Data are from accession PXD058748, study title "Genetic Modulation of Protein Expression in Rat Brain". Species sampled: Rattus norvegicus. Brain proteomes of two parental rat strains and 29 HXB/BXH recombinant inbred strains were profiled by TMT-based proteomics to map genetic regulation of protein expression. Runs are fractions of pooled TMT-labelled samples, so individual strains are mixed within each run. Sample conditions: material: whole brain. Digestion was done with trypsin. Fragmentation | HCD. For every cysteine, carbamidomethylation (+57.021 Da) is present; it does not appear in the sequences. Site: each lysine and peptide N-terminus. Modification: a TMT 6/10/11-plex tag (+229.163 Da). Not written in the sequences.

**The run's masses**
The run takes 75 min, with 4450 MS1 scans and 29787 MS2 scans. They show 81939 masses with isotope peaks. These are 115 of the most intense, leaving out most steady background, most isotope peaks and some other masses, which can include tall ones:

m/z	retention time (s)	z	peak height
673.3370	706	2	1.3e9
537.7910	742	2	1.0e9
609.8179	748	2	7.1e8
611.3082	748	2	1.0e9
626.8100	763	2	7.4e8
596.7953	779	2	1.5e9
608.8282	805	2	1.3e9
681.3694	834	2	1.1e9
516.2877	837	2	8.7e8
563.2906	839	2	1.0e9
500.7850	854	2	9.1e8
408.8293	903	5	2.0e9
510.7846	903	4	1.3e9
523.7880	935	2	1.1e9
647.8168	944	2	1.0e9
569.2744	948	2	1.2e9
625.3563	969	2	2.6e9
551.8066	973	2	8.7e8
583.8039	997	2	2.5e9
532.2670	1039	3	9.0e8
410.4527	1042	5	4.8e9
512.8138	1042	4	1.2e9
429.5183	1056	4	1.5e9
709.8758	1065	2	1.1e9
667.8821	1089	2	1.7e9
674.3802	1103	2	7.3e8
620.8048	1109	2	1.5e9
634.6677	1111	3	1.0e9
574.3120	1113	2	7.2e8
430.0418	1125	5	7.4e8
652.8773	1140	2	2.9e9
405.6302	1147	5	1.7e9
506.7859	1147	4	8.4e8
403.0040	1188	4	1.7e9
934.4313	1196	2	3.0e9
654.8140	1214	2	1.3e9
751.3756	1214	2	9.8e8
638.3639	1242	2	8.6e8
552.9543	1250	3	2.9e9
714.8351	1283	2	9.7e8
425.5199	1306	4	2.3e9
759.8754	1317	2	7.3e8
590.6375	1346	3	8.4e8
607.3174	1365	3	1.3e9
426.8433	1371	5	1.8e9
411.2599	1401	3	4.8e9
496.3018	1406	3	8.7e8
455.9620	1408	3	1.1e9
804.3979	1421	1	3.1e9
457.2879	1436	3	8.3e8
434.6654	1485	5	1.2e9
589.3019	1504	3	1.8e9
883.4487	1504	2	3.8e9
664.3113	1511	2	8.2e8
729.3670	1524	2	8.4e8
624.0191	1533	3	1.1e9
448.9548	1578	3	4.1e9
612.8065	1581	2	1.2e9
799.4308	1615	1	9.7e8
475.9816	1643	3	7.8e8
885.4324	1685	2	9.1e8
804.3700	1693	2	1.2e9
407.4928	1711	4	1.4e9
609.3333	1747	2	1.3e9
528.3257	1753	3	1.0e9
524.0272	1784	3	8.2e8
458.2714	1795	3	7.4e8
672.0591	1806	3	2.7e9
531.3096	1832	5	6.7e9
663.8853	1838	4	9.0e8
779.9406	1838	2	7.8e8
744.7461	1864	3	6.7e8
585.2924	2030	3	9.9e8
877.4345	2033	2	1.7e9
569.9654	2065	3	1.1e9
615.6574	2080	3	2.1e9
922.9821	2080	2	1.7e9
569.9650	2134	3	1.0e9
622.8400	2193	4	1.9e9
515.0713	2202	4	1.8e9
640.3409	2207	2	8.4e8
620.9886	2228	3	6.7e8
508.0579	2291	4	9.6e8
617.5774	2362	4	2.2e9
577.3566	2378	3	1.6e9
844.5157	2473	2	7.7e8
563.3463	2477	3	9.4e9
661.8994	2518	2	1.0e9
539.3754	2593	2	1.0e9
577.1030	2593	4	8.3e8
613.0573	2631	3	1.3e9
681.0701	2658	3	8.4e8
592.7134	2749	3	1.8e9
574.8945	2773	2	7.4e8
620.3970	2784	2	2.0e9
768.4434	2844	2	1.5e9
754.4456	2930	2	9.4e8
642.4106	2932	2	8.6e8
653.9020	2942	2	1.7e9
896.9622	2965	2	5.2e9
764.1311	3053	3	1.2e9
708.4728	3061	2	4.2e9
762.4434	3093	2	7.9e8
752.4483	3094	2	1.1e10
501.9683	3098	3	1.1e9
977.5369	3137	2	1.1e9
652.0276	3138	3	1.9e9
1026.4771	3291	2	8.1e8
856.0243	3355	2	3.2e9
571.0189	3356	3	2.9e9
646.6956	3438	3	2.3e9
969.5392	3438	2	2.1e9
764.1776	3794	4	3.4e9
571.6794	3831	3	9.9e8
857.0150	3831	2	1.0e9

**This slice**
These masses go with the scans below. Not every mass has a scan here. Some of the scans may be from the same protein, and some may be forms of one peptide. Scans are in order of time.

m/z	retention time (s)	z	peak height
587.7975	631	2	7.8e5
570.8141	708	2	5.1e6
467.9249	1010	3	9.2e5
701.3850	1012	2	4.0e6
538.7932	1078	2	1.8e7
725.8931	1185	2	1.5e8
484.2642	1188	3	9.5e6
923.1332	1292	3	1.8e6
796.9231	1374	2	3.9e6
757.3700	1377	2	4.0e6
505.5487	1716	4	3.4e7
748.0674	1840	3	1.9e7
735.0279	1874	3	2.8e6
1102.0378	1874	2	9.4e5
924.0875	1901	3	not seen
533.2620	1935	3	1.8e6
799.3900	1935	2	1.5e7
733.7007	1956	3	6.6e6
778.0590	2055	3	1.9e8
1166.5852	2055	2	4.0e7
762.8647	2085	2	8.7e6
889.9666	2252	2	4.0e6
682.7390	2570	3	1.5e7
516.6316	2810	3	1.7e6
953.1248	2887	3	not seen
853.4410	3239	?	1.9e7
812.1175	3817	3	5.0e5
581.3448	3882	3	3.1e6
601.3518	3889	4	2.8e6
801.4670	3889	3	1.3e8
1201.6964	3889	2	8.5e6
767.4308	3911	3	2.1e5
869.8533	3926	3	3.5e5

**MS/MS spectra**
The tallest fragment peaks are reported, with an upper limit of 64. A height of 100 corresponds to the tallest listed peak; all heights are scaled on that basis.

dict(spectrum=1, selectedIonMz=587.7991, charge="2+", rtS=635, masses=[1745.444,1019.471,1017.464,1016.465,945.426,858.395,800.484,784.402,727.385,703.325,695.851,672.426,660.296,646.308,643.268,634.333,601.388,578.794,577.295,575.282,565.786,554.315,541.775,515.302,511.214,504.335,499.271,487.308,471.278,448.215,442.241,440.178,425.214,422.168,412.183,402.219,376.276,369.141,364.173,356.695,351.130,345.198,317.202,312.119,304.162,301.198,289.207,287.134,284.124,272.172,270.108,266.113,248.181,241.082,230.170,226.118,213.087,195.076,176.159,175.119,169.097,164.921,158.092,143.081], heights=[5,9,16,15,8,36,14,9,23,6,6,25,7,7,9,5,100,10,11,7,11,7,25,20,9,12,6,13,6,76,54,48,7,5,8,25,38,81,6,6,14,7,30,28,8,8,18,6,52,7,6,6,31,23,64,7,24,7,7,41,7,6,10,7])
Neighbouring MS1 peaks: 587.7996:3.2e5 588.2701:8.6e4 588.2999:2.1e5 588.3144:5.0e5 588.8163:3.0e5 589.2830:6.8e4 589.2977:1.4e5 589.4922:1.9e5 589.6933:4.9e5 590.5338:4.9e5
Best hit: SPTPDGSER [99%]
Source protein: YTH domain-containing protein 1 (Ythdc1, Q9QY02)
Assignments:
175.119: y1
304.162: y2
448.215: y4
660.296: y6
858.395: y8
317.202: b1
515.302: b3
727.385: b5
784.402: b6
158.092: y1-NH3
287.134: y2-NH3
643.268: y6-NH3
289.207: a1
487.308: a3
578.794: parent-H2O++
270.108: internal PDG
230.170: whole tag

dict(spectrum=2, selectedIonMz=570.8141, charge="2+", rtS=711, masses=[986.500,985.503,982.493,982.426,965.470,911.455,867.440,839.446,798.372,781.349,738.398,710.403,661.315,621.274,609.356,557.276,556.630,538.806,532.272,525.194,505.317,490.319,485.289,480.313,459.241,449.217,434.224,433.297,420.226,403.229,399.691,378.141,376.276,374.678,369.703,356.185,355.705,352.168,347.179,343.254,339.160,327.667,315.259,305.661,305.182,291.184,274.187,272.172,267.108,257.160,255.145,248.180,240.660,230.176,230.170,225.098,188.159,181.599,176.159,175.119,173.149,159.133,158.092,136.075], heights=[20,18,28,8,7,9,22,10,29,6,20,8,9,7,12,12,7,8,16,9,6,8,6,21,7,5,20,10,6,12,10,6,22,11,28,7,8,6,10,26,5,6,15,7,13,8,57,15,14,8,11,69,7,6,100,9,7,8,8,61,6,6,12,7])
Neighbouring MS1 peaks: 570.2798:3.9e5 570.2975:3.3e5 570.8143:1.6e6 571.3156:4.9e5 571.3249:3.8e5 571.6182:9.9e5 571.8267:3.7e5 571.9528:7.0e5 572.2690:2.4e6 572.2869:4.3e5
Best hit: IHEEEVR [99%]
Source protein: Glial fibrillary acidic protein (Gfap, P47819)
Assignments:
175.119: y1
274.187: y2
403.229: y3
532.272: y4
661.315: y5
798.372: y6
399.691: y6++
343.254: b1
480.313: b2
609.356: b3
738.398: b4
369.703: b4++
867.440: b5
434.224: b5++
158.092: y1-NH3
257.160: y2-NH3
781.349: y6-NH3
315.259: a1
710.403: a4
839.446: a5
525.194: internal HEEE
230.170: whole tag

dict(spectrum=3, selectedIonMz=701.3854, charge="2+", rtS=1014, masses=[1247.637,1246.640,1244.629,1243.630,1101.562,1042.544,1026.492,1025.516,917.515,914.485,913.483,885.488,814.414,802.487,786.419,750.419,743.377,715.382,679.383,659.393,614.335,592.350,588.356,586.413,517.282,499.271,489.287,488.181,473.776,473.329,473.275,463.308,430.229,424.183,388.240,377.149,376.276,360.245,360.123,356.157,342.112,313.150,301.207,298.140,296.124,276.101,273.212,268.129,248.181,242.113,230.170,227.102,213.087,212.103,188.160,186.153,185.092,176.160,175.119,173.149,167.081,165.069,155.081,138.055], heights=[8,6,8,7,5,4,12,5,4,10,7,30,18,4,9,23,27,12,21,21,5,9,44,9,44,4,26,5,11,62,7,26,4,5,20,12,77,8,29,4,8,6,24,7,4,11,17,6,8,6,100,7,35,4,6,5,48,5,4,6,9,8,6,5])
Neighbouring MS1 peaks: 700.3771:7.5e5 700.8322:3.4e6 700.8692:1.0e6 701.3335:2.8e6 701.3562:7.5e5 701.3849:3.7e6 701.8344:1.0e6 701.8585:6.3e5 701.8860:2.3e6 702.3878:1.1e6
Best hit: ASEPEAPDK [99%]
Source protein: CDKN2A-interacting protein (Cdkn2aip, Q5U2X0)
Assignments:
376.276: y1
588.356: y3
659.393: y4
885.488: y6
1101.562: y8
301.207: b1
388.240: b2
517.282: b3
614.335: b4
743.377: b5
814.414: b6
1026.492: b8
499.271: b3-H2O
273.212: a1
360.245: a2
489.287: a3
715.382: a5
786.419: a6
298.140: internal PEA
230.170: whole tag

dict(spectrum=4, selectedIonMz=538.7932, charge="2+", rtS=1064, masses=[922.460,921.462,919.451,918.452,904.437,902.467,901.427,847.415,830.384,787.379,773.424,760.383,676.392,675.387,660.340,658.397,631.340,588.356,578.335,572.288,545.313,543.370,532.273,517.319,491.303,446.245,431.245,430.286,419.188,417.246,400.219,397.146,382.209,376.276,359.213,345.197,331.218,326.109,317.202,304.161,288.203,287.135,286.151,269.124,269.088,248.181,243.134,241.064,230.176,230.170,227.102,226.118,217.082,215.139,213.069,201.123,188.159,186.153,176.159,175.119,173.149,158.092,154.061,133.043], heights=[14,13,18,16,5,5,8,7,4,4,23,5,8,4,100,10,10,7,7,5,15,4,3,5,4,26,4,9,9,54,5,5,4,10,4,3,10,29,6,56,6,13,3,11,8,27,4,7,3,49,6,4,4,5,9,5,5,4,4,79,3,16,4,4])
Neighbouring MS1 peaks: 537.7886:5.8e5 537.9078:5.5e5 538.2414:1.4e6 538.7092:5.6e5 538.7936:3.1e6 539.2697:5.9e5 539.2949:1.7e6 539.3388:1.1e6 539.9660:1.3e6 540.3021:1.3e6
Best hit: SEVDLER [99%]
Source protein: GMP reductase 1 (Gmpr, Q9Z244)
Assignments:
175.119: y1
304.161: y2
417.246: y3
532.273: y4
631.340: y5
760.383: y6
317.202: b1
446.245: b2
545.313: b3
660.340: b4
773.424: b5
902.467: b6
158.092: y1-NH3
286.151: y2-H2O
287.135: y2-NH3
400.219: y3-NH3
517.319: a3
215.139: internal LE-CO
243.134: internal LE
230.170: whole tag

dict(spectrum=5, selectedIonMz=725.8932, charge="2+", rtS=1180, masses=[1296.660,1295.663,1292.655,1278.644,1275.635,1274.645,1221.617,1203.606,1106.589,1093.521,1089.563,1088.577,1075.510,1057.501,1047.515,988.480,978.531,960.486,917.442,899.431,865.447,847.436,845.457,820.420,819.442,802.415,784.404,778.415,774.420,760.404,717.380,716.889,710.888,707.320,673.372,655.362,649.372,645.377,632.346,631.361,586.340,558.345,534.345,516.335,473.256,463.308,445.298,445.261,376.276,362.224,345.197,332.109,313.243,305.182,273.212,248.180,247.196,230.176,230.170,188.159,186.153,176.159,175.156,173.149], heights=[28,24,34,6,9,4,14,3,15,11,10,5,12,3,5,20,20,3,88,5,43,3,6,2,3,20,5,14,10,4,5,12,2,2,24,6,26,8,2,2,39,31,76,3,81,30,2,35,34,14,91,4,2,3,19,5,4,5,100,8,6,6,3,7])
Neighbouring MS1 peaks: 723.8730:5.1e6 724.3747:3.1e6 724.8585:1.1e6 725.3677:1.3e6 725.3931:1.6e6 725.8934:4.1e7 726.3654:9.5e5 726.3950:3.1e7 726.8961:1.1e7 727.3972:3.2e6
Best hit: DQLSEDASK [99%]
Source protein: Secretogranin-2 (Scg2, P10362)
Assignments:
376.276: y1
463.308: y2
534.345: y3
649.372: y4
778.415: y5
865.447: y6
978.531: y7
1106.589: y8
345.197: b1
473.256: b2
586.340: b3
673.372: b4
802.415: b5
917.442: b6
988.480: b7
1075.510: b8
445.298: y2-H2O
516.335: y3-H2O
631.361: y4-H2O
632.346: y4-NH3
760.404: y5-H2O
847.436: y6-H2O
1088.577: y8-H2O
1089.563: y8-NH3
655.362: b4-H2O
784.404: b5-H2O
899.431: b6-H2O
1057.501: b8-H2O
445.261: a2
558.345: a3
645.377: a4
774.420: a5
960.486: a7
1047.515: a8
716.889: parent-H2O++
717.380: parent-NH3++
332.109: internal SED
230.170: whole tag

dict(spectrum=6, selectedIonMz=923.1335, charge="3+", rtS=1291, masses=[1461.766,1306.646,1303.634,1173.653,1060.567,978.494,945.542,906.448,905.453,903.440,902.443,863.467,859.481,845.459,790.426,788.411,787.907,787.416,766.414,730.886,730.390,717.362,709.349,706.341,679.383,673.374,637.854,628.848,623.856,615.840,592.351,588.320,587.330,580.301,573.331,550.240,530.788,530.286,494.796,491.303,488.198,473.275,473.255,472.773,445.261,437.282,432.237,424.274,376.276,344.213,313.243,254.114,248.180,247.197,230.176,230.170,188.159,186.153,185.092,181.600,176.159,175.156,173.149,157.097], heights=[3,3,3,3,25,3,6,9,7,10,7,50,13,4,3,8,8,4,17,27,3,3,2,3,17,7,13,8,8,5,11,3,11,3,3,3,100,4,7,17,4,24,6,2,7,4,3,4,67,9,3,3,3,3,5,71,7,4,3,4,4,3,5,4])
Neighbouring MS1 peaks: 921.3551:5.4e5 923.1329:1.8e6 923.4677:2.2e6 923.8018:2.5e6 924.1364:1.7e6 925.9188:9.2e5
Best hit: NEKDDITADNTNDPSSTDK [99%]
Source protein: SR-related CTD-associated factor 11 (Scaf11, A0A8I6GKB6)
Assignments:
376.276: y1
491.303: y2
592.351: y3
679.383: y4
766.414: y5
863.467: y6
432.237: y6++
978.494: y7
344.213: b1
473.255: b2
945.542: b4
473.275: b4++
1060.567: b5
530.788: b5++
1173.653: b6
587.330: b6++
637.854: b7++
673.374: b8++
730.886: b9++
787.907: b10++
845.459: y6-H2O
628.848: b7-H2O++
445.261: a2
157.097: internal PS-CO
185.092: internal PS
488.198: internal PSSTD
588.320: internal KDD
717.362: internal EKDD
230.170: whole tag
788.411: b10++ isotope

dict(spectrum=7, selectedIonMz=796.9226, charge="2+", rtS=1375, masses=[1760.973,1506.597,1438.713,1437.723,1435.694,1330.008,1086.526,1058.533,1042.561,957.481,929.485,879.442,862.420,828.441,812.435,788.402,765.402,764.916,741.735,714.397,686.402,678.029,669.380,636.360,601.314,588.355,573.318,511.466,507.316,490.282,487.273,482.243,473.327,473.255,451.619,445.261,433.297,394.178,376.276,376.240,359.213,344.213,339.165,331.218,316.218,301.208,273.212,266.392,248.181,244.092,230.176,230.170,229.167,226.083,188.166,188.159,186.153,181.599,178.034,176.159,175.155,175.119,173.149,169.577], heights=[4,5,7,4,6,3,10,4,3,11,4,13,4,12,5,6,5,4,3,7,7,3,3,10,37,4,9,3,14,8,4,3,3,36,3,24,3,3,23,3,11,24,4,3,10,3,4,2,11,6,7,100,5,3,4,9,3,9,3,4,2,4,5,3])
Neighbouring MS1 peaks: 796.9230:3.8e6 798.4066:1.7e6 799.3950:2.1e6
Best hit: NEQINEEMK [99%]
Source protein: Secretogranin-2 (Scg2, P10362)
Assignments:
376.276: y1
507.316: y2
636.360: y3
765.402: y4
879.442: y5
344.213: b1
473.255: b2
601.314: b3
714.397: b4
828.441: b5
957.481: b6
1086.526: b7
862.420: y5-NH3
316.218: a1
445.261: a2
573.318: a3
686.402: a4
929.485: a6
1058.533: a7
788.402: parent-NH3++
226.083: internal NE-H2O
244.092: internal NE
230.170: whole tag

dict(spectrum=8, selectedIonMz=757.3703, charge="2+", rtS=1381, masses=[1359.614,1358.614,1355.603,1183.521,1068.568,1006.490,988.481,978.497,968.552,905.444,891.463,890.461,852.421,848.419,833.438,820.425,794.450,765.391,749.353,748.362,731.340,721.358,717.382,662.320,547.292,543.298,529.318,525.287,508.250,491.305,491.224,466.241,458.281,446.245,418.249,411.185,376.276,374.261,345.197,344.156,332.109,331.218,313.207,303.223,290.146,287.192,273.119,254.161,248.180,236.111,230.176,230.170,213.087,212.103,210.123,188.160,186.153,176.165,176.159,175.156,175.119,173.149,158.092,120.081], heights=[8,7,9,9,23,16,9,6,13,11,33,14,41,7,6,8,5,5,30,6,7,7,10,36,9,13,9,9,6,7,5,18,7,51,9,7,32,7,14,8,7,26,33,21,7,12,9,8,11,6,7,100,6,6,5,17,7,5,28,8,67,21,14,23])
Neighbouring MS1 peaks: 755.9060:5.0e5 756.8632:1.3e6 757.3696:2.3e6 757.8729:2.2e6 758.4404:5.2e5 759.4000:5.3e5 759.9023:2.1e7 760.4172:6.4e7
Best hit: TSEDSVGTFADR [99%]
Source protein: Protein Shroom2 (Shroom2, Q7TP36)
Assignments:
175.119: y1
290.146: y2
508.250: y4
765.391: y7
852.421: y8
1183.521: y11
331.218: b1
418.249: b2
547.292: b3
662.320: b4
749.353: b5
848.419: b6
905.444: b7
1006.490: b8
158.092: y1-NH3
273.119: y2-NH3
344.156: y3-NH3
491.224: y4-NH3
731.340: b5-H2O
988.481: b8-H2O
303.223: a1
721.358: a5
820.425: a6
978.497: a8
748.362: parent-H2O++
332.109: internal SED
120.081: F immonium
230.170: whole tag

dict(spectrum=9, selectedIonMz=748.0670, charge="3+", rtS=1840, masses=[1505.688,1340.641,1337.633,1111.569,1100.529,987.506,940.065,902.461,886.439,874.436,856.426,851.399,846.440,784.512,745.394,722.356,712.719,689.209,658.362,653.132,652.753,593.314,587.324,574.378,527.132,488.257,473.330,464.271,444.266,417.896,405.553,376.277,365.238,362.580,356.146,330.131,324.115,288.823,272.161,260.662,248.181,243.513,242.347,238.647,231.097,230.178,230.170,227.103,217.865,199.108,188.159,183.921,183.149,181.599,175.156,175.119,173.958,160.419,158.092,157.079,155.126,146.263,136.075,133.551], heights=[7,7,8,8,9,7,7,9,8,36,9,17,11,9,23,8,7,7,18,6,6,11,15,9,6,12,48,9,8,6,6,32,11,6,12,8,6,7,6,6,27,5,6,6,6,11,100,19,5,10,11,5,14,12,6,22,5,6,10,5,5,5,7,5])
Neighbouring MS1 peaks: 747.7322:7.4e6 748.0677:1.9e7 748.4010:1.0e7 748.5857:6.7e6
Best hit: EEVASEPEEAASPITPK [99%]
Source protein: Nucleolar protein 56 (Nop56, F7FCF9)
Assignments:
376.277: y1
473.330: y2
574.378: y3
784.512: y5
488.257: b2
587.324: b3
658.362: b4
745.394: b5
874.436: b6
1100.529: b8
856.426: b6-H2O
846.440: a6
330.131: internal EEA
356.146: internal EPE
230.170: whole tag

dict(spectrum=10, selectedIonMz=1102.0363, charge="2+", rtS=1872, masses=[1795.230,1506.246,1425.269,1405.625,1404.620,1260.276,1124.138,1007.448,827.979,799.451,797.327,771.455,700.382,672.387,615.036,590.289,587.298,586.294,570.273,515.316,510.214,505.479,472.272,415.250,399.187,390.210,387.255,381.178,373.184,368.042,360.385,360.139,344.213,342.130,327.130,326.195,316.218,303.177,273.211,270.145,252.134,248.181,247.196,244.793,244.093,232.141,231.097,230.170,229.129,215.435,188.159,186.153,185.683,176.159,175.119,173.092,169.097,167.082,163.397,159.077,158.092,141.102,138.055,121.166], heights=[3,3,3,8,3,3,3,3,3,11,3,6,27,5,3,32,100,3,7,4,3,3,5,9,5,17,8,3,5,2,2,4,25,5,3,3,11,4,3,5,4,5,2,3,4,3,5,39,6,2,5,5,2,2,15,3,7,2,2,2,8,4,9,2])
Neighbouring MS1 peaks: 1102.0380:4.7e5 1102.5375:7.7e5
Best hit: NAGDLVPATEETADAESGAR [99%]
Source protein: CDKN2A-interacting protein (Cdkn2aip, Q5U2X0)
Assignments:
175.119: y1
303.177: y3
390.210: y4
590.289: y6
1404.620: y14
344.213: b1
415.250: b2
472.272: b3
587.298: b4
700.382: b5
799.451: b6
158.092: y1-NH3
229.129: y2-NH3
373.184: y4-NH3
570.273: b4-NH3
316.218: a1
387.255: a2
672.387: a5
771.455: a6
141.102: internal PA-CO
169.097: internal PA
173.092: internal AT
231.097: internal TE
244.093: internal AGD
252.134: internal PAT-H2O
270.145: internal PAT
342.130: internal TEE-H2O
360.139: internal TEE
399.187: internal PATE
230.170: whole tag

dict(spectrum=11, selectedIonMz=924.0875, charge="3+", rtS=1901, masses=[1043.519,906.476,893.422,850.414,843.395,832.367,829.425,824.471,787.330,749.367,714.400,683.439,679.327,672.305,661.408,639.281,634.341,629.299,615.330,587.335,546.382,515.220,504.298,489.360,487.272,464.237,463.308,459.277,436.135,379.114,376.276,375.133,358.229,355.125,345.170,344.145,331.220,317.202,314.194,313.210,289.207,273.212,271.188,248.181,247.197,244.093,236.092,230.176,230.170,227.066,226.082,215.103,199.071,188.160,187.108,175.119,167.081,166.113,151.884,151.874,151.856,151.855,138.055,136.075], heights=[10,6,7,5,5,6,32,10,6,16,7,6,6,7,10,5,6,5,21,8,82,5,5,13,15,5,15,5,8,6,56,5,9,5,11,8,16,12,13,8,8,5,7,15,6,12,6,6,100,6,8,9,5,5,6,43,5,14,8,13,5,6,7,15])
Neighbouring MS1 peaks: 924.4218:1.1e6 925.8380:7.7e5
Best hit: SM[Oxidation]SQVDVDSGIENMEVDENDRR [90%]
Source protein: Ubiquitin conjugation factor E4 (Ube4b, A0A8I6GAW9)
Assignments:
175.119: y1
331.220: y2
166.113: y2++
345.170: y5++
639.281: y10++
832.367: y14++
317.202: b1
464.237: b2
679.327: b4
893.422: b6
313.210: y2-H2O
314.194: y2-NH3
672.305: y5-NH3
787.330: y6-NH3
487.272: b3-CH4SO
615.330: b4-CH4SO
714.400: b5-CH4SO
829.425: b6-CH4SO
1043.519: b8-CH4SO
289.207: a1
230.170: whole tag

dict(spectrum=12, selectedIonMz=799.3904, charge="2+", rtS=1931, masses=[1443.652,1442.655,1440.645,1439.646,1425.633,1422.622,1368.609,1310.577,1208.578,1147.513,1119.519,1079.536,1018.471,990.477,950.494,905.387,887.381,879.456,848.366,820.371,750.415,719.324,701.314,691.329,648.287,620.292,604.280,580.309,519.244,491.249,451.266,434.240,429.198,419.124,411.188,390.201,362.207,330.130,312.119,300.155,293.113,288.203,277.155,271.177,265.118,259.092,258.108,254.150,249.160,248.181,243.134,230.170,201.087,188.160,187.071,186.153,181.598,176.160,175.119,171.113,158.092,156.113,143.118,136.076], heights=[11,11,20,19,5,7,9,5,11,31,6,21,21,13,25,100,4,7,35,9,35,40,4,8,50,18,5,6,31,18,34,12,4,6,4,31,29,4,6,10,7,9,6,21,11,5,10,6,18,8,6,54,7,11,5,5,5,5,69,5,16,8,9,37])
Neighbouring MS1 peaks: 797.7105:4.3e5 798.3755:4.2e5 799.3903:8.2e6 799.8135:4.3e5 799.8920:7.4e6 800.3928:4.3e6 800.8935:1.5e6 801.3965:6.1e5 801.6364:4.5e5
Best hit: CEEAEGIEYLR [99%]
Source protein: RAP1 GTPase activating protein 2 (Rap1gap2, A0A8I6AMZ1)
Assignments:
175.119: y1
288.203: y2
451.266: y3
580.309: y4
750.415: y6
879.456: y7
950.494: y8
1079.536: y9
1208.578: y10
390.201: b1
519.244: b2
648.287: b3
719.324: b4
848.366: b5
905.387: b6
1018.471: b7
1147.513: b8
1310.577: b9
158.092: y1-NH3
271.177: y2-NH3
434.240: y3-NH3
701.314: b4-H2O
887.381: b6-H2O
362.207: a1
491.249: a2
620.292: a3
691.329: a4
820.371: a5
990.477: a7
1119.519: a8
143.118: internal GI-CO
171.113: internal GI
187.071: internal EG
201.087: internal EA
243.134: internal IE
249.160: internal YL-CO
258.108: internal AEG
259.092: internal EE
265.118: internal EY-CO
277.155: internal YL
293.113: internal EY
300.155: internal EGI
312.119: internal EEA-H2O
330.130: internal EEA
429.198: internal EGIE
136.076: Y immonium
230.170: whole tag

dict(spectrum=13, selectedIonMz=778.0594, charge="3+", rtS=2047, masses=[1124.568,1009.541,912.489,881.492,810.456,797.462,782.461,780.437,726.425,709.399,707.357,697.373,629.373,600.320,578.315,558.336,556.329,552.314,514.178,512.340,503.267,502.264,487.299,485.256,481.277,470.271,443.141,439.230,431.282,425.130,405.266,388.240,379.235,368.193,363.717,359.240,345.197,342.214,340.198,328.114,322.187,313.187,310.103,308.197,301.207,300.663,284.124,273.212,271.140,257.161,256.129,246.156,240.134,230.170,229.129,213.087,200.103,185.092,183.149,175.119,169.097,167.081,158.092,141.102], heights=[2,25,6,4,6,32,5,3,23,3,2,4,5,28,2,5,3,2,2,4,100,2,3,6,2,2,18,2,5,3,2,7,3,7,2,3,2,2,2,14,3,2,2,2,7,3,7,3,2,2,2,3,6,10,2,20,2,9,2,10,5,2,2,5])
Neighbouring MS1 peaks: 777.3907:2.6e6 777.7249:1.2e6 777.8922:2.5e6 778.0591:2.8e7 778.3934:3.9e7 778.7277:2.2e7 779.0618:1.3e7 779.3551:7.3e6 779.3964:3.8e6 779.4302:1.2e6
Best hit: ASDPPLAPDDDPDAPAAQLAR [99%]
Source protein: ProSAAS (Pcsk1n, Q9QXU9)
Assignments:
175.119: y1
246.156: y2
359.240: y3
487.299: y4
558.336: y5
629.373: y6
726.425: y7
363.717: y7++
797.462: y8
912.489: y9
1009.541: y10
1124.568: y11
301.207: b1
388.240: b2
503.267: b3
600.320: b4
697.373: b5
810.456: b6
881.492: b7
158.092: y1-NH3
229.129: y2-NH3
342.214: y3-NH3
470.271: y4-NH3
709.399: y7-NH3
780.437: y8-NH3
485.256: b3-H2O
273.212: a1
782.461: a6
141.102: internal AP-CO
169.097: internal AP
185.092: internal DP-CO
200.103: internal AQ
213.087: internal DP
240.134: internal APA
271.140: internal AAQ
284.124: internal APD
308.197: internal PPL
313.187: internal AQL
328.114: internal PDD
368.193: internal PAAQ
379.235: internal PPLA
443.141: internal PDDD
481.277: internal PAAQL
552.314: internal PAAQLA
230.170: whole tag

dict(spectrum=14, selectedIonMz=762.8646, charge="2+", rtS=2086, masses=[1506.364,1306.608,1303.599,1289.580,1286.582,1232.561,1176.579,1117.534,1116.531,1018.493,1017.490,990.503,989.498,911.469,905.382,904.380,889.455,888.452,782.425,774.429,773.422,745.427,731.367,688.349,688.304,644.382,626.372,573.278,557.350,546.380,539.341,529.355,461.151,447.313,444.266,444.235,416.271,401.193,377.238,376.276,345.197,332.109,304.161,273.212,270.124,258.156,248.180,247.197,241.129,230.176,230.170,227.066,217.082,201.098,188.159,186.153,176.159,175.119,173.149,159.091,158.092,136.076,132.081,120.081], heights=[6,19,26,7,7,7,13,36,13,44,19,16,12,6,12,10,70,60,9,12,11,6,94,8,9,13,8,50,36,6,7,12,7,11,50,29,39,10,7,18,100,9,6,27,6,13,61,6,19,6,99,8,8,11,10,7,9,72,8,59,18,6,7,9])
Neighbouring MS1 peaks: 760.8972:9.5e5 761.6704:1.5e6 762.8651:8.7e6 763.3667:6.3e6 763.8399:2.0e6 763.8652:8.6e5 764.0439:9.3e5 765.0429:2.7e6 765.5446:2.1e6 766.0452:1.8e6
Best hit: DVLSEDEWM[Oxidation]R [99%]
Source protein: Secretogranin-2 (Scg2, P10362)
Assignments:
175.119: y1
345.197: b1
444.266: b2
557.350: b3
644.382: b4
773.422: b5
888.452: b6
1017.490: b7
158.092: y1-NH3
258.156: y2-CH4SO
444.235: y3-CH4SO
573.278: y4-CH4SO
688.304: y5-CH4SO
904.380: y7-CH4SO
1116.531: y9-CH4SO
539.341: b3-H2O
626.372: b4-H2O
416.271: a2
529.355: a3
745.427: a5
989.498: a7
332.109: internal SED
461.151: internal SEDE
159.091: W immonium
230.170: whole tag

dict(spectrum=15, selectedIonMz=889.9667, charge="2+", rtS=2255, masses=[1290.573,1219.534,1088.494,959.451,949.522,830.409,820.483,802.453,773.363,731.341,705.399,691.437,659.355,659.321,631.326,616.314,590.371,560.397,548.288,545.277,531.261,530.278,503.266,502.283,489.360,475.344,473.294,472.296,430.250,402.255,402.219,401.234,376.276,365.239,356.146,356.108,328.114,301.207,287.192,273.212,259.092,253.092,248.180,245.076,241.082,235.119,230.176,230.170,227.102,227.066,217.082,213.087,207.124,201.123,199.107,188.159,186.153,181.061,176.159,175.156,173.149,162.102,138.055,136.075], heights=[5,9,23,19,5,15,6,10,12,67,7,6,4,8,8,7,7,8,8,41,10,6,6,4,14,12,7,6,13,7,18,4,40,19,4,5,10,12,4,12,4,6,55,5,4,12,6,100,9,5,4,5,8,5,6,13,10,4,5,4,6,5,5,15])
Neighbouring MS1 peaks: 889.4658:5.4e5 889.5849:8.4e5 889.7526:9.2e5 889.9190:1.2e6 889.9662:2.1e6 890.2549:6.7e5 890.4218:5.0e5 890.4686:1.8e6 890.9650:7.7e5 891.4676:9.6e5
Best hit: AEDADVEEMALK [99%]
Source protein: O-phosphoseryl-tRNA(Sec) selenium transferase (Sepsecs, A6IJH3)
Assignments:
376.276: y1
489.360: y2
560.397: y3
691.437: y4
820.483: y5
949.522: y6
301.207: b1
430.250: b2
545.277: b3
616.314: b4
731.341: b5
830.409: b6
959.451: b7
1088.494: b8
1219.534: b9
1290.573: b10
273.212: a1
402.255: a2
230.170: whole tag

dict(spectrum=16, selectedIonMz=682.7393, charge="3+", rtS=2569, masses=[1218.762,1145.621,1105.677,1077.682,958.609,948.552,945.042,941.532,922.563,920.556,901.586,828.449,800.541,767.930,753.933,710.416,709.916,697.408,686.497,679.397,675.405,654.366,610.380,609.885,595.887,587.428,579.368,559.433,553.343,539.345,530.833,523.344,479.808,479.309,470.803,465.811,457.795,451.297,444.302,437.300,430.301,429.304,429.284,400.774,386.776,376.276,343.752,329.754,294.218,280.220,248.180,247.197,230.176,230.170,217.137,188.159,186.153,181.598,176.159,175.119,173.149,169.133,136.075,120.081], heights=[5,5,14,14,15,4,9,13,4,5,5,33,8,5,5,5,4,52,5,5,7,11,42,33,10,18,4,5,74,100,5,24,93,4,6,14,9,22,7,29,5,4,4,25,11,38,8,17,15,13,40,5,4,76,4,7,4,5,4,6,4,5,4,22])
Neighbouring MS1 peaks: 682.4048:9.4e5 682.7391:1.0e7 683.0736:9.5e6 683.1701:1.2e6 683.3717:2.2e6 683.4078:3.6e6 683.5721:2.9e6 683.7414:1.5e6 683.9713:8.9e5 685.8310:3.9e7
Best hit: KVNTGFLMSSFK [99%]
Source protein: Arpin (Arpin, A6JC74)
Assignments:
376.276: y1
523.344: y2
610.380: y3
697.408: y4
828.449: y5
941.532: y6
1145.621: y8
587.428: b1
294.218: b1++
686.497: b2
343.752: b2++
800.541: b3
400.774: b3++
901.586: b4
451.297: b4++
958.609: b5
479.808: b5++
1105.677: b6
553.343: b6++
1218.762: b7
609.885: b7++
675.405: b8++
679.397: y4-H2O
470.803: b5-H2O++
709.916: b9-H2O++
559.433: a1
1077.682: a6
120.081: F immonium
230.170: whole tag
710.416: b9-H2O++ isotope

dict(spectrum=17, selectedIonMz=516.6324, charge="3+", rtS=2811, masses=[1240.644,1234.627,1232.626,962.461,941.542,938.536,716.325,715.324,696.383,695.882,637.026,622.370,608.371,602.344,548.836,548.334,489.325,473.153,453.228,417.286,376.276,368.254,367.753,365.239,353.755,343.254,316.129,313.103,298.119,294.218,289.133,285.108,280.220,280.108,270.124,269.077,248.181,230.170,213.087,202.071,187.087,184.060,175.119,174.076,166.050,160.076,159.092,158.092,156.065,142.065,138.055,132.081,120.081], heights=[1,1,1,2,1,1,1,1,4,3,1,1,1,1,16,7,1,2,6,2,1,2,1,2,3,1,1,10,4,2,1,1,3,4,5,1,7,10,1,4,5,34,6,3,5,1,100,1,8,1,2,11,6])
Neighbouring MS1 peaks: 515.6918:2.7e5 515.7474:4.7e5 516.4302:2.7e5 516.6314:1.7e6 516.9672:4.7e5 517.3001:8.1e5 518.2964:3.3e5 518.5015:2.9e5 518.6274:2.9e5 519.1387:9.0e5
Best hit: KFVFDFMR [90%]
Source protein: WD repeat and FYVE domain-containing protein 3 (Wdfy3, A0A8I6A7K7)
Assignments:
175.119: y1
453.228: y3
715.324: y5
294.218: b1++
367.753: b2++
417.286: b3++
548.334: b5++
158.092: y1-NH3
289.133: y2-NH3
120.081: F immonium
230.170: whole tag

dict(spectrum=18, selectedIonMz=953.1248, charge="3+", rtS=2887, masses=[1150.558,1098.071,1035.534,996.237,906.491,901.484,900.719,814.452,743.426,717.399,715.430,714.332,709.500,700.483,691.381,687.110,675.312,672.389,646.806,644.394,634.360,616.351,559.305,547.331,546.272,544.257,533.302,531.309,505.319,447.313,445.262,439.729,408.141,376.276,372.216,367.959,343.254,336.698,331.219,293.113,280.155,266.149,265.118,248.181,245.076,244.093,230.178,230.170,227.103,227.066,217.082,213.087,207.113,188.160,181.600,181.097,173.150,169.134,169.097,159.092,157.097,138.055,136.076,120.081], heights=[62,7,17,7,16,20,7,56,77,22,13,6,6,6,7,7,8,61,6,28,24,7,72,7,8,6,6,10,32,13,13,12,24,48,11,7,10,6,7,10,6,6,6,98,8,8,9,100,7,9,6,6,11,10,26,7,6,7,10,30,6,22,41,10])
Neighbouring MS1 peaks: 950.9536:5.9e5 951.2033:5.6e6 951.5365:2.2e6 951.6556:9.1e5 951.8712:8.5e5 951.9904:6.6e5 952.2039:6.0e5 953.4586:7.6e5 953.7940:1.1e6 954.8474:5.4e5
Best hit: TNNIAYEDVVGGEDWSPM[Oxidation]EEK [99%]
Source protein: Secretogranin-2 (Scg2, P10362)
Assignments:
376.276: y1
505.319: y2
634.360: y3
439.729: y5++
331.219: b1
445.262: b2
559.305: b3
672.389: b4
743.426: b5
906.491: b6
1035.534: b7
1150.558: b8
616.351: y3-H2O
717.399: y4-CH4SO
814.452: y5-CH4SO
901.484: y6-CH4SO
531.309: a3
644.394: a4
715.430: a5
157.097: internal VG
217.082: internal ED-CO
227.066: internal ED-H2O
244.093: internal GGE
245.076: internal ED
265.118: internal YE-CO
293.113: internal YE
408.141: internal YED
136.076: Y immonium
159.092: W immonium
230.170: whole tag

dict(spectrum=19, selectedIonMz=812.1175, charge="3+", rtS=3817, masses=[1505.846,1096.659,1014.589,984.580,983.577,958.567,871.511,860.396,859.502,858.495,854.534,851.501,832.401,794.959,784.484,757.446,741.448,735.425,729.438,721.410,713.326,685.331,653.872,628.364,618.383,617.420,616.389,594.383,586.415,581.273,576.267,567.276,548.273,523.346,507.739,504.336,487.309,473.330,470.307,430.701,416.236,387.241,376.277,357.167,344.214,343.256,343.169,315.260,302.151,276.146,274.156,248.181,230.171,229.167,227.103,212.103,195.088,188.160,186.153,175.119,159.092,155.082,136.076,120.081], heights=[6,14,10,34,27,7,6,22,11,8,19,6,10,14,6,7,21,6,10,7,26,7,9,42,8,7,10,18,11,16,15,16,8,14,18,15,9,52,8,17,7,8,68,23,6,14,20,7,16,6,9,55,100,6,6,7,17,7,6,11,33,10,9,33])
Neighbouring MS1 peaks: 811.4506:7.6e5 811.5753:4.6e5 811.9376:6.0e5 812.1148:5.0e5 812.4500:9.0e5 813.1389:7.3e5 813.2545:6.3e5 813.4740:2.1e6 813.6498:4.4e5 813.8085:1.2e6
Best hit: DACHFPGFLVLQSFLPK [99%]
Source protein: WD repeat and FYVE domain-containing protein 3 (Wdfy3, A0A8I6A7K7)
Assignments:
376.277: y1
473.330: y2
586.415: y3
416.236: b2
576.267: b3
713.326: b4
357.167: b4++
860.396: b5
430.701: b5++
507.739: b7++
581.273: b8++
548.273: a3
685.331: a4
832.401: a5
302.151: internal FPG
120.081: F immonium
230.171: whole tag

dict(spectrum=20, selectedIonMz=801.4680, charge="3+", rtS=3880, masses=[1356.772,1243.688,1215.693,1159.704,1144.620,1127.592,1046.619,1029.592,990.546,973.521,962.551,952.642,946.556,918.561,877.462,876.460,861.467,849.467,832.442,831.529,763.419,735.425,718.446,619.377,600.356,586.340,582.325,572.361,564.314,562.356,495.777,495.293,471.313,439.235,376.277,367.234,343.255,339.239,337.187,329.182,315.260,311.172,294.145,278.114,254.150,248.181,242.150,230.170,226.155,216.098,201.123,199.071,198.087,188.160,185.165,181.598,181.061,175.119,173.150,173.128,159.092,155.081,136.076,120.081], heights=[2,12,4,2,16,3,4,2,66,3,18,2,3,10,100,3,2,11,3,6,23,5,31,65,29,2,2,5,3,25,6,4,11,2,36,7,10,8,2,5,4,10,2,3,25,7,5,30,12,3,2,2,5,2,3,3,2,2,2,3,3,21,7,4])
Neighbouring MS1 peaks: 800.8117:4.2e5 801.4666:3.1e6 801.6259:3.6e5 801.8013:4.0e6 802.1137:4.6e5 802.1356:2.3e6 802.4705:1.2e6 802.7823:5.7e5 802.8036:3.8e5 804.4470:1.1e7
Best hit: LQEYNIPGVIQSLVGWK [99%]
Source protein: Phosphatidate cytidylyltransferase 2 (Cds2, Q91XU8)
Assignments:
376.277: y1
562.356: y2
619.377: y3
718.446: y4
831.529: y5
918.561: y6
1046.619: y7
1159.704: y8
343.255: b1
471.313: b2
600.356: b3
763.419: b4
877.462: b5
990.546: b6
1144.620: b8
1243.688: b9
1356.772: b10
1029.592: y7-NH3
973.521: b6-NH3
1127.592: b8-NH3
315.260: a1
572.361: a3
735.425: a4
849.467: a5
962.551: a6
1215.693: a9
155.081: internal PG
173.128: internal SL-CO
198.087: internal QS-H2O
201.123: internal SL
216.098: internal QS
242.150: internal IQ
254.150: internal PGV
278.114: internal YN
311.172: internal IQS-H2O
329.182: internal IQS
367.234: internal IPGV
495.293: internal PGVIQ
582.325: internal PGVIQS
136.076: Y immonium
159.092: W immonium
230.170: whole tag

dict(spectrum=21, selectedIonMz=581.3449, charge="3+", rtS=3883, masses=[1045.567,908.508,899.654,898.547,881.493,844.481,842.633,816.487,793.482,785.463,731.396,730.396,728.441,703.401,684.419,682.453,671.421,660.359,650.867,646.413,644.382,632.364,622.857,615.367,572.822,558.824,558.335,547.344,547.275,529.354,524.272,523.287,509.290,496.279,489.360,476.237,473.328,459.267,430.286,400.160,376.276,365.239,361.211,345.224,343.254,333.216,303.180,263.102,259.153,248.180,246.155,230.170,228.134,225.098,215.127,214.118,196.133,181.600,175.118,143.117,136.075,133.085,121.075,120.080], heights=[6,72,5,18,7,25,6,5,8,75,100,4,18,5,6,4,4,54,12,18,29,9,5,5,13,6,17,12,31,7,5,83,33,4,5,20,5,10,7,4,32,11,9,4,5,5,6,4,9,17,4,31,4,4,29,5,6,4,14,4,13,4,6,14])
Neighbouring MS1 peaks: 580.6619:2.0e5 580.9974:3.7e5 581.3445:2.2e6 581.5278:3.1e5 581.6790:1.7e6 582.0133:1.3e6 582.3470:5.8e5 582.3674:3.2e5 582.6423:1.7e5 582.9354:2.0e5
Best hit: MDALALLGGLVNVAR [99%]
Source protein: Progestin and adipoQ receptor family member IV (Paqr4, A0A8I6A5M9)
Assignments:
175.118: y1
246.155: y2
345.224: y3
459.267: y4
558.335: y5
671.421: y6
728.441: y7
785.463: y8
898.547: y9
361.211: b1
476.237: b2
547.275: b3
660.359: b4
731.396: b5
844.481: b6
333.216: a1
632.364: a4
703.401: a5
816.487: a6
214.118: internal VN
228.134: internal LGG
230.170: whole tag

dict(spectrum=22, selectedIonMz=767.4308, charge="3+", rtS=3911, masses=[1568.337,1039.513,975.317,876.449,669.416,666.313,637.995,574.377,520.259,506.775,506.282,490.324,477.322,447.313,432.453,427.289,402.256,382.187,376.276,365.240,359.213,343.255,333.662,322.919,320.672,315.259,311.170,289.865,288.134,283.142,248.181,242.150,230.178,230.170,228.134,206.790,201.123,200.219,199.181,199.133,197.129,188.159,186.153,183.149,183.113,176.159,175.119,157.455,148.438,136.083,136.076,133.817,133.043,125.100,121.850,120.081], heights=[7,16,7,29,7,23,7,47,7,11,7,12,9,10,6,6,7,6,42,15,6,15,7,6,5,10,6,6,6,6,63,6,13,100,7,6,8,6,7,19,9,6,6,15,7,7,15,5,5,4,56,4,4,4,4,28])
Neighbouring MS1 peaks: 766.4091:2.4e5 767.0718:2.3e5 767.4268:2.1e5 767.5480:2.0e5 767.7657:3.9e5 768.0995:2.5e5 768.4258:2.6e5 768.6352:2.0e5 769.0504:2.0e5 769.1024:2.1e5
Best hit: EFCPLYYLLNAIPTK [99%]
Source protein: Tectonin beta-propeller repeat containing 2 (Tecpr2, D4A6U4)
Assignments:
376.276: y1
477.322: y2
574.377: y3
359.213: b1
506.282: b2
666.313: b3
876.449: b5
1039.513: b6
120.081: F immonium
133.043: C(cam) immonium
136.076: Y immonium
230.170: whole tag

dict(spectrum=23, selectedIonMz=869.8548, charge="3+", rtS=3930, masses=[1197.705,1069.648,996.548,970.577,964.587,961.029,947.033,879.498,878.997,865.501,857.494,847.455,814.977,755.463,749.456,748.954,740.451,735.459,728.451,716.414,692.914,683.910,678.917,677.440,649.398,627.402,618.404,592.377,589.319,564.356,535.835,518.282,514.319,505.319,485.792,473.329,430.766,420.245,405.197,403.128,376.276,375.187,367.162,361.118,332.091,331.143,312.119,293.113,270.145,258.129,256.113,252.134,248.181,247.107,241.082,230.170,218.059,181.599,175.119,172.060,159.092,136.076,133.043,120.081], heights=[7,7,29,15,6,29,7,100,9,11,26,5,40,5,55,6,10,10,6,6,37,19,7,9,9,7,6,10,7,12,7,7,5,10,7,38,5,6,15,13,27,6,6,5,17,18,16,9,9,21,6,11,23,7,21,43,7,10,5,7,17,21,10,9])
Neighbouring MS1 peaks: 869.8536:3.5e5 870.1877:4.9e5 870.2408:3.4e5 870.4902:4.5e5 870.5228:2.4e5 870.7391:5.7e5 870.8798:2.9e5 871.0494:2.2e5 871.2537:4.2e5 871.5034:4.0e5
Best hit: NIGLTELVQIIINTTHLEK [90%]
Source protein: Exocyst complex component (Exoc6b, A0ABK0M2U2)
Assignments:
376.276: y1
505.319: y2
618.404: y3
755.463: y4
514.319: b3
627.402: b4
728.451: b5
857.494: b6
970.577: b7
1069.648: b8
1197.705: b9
420.245: y5-NH3++
230.170: whole tag

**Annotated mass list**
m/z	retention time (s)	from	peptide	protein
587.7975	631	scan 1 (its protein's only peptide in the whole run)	SPTPDGSER	Ythdc1 (rests on one peptide)
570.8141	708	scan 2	IHEEEVR	Gfap
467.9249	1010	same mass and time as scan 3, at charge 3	ASEPEAPDK	Cdkn2aip
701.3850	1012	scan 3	ASEPEAPDK	Cdkn2aip
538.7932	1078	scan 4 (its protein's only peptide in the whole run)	SEVDLER	Gmpr (rests on one peptide)
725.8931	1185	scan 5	DQLSEDASK	Scg2
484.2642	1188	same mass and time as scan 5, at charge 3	DQLSEDASK	Scg2
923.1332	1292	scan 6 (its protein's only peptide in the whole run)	NEKDDITADNTNDPSSTDK	Scaf11 (rests on one peptide)
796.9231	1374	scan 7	NEQINEEMK	Scg2
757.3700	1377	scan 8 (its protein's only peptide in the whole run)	TSEDSVGTFADR	Shroom2 (rests on one peptide)
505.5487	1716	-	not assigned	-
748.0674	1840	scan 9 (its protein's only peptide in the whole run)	EEVASEPEEAASPITPK	Nop56 (rests on one peptide)
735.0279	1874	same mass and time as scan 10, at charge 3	NAGDLVPATEETADAESGAR	Cdkn2aip
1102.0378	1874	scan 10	NAGDLVPATEETADAESGAR	Cdkn2aip
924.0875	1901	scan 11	SM[Oxidation]SQVDVDSGIENMEVDENDRR	Ube4b
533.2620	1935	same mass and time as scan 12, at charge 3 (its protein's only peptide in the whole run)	CEEAEGIEYLR	Rap1gap2 (rests on one peptide)
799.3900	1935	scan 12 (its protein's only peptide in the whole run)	CEEAEGIEYLR	Rap1gap2 (rests on one peptide)
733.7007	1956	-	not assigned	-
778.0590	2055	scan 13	ASDPPLAPDDDPDAPAAQLAR	Pcsk1n
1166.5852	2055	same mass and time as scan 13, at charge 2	ASDPPLAPDDDPDAPAAQLAR	Pcsk1n
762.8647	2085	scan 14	DVLSEDEWM[Oxidation]R	Scg2
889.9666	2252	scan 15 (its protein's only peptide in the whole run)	AEDADVEEMALK	Sepsecs (rests on one peptide)
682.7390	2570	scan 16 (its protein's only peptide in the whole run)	KVNTGFLMSSFK	Arpin (rests on one peptide)
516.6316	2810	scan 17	KFVFDFMR	Wdfy3
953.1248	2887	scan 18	TNNIAYEDVVGGEDWSPM[Oxidation]EEK	Scg2
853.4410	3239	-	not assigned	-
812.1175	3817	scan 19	DACHFPGFLVLQSFLPK	Wdfy3
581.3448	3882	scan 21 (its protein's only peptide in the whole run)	MDALALLGGLVNVAR	Paqr4 (rests on one peptide)
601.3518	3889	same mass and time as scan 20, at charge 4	LQEYNIPGVIQSLVGWK	Cds2
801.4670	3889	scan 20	LQEYNIPGVIQSLVGWK	Cds2
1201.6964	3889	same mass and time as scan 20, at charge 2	LQEYNIPGVIQSLVGWK	Cds2
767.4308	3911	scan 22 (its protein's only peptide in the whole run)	EFCPLYYLLNAIPTK	Tecpr2 (rests on one peptide)
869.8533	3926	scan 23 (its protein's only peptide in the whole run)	NIGLTELVQIIINTTHLEK	Exoc6b (rests on one peptide)

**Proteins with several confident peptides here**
- Scans 3 and 10: 2 peptides of CDKN2A-interacting protein (Cdkn2aip, Q5U2X0). These scans cover residues 42-61 and 223-231 of its 570 residues.
- Scans 5, 7, 14 and 18: 4 peptides of Secretogranin-2 (Scg2, P10362). These scans cover residues 105-114, 238-258, 277-285 and 303-311 of its 619 residues.
- Scans 17 and 19: 2 peptides of WD repeat and FYVE domain-containing protein 3 (Wdfy3, A0A8I6A7K7). These scans cover residues 1749-1765 and 1960-1967 of its 3525 residues.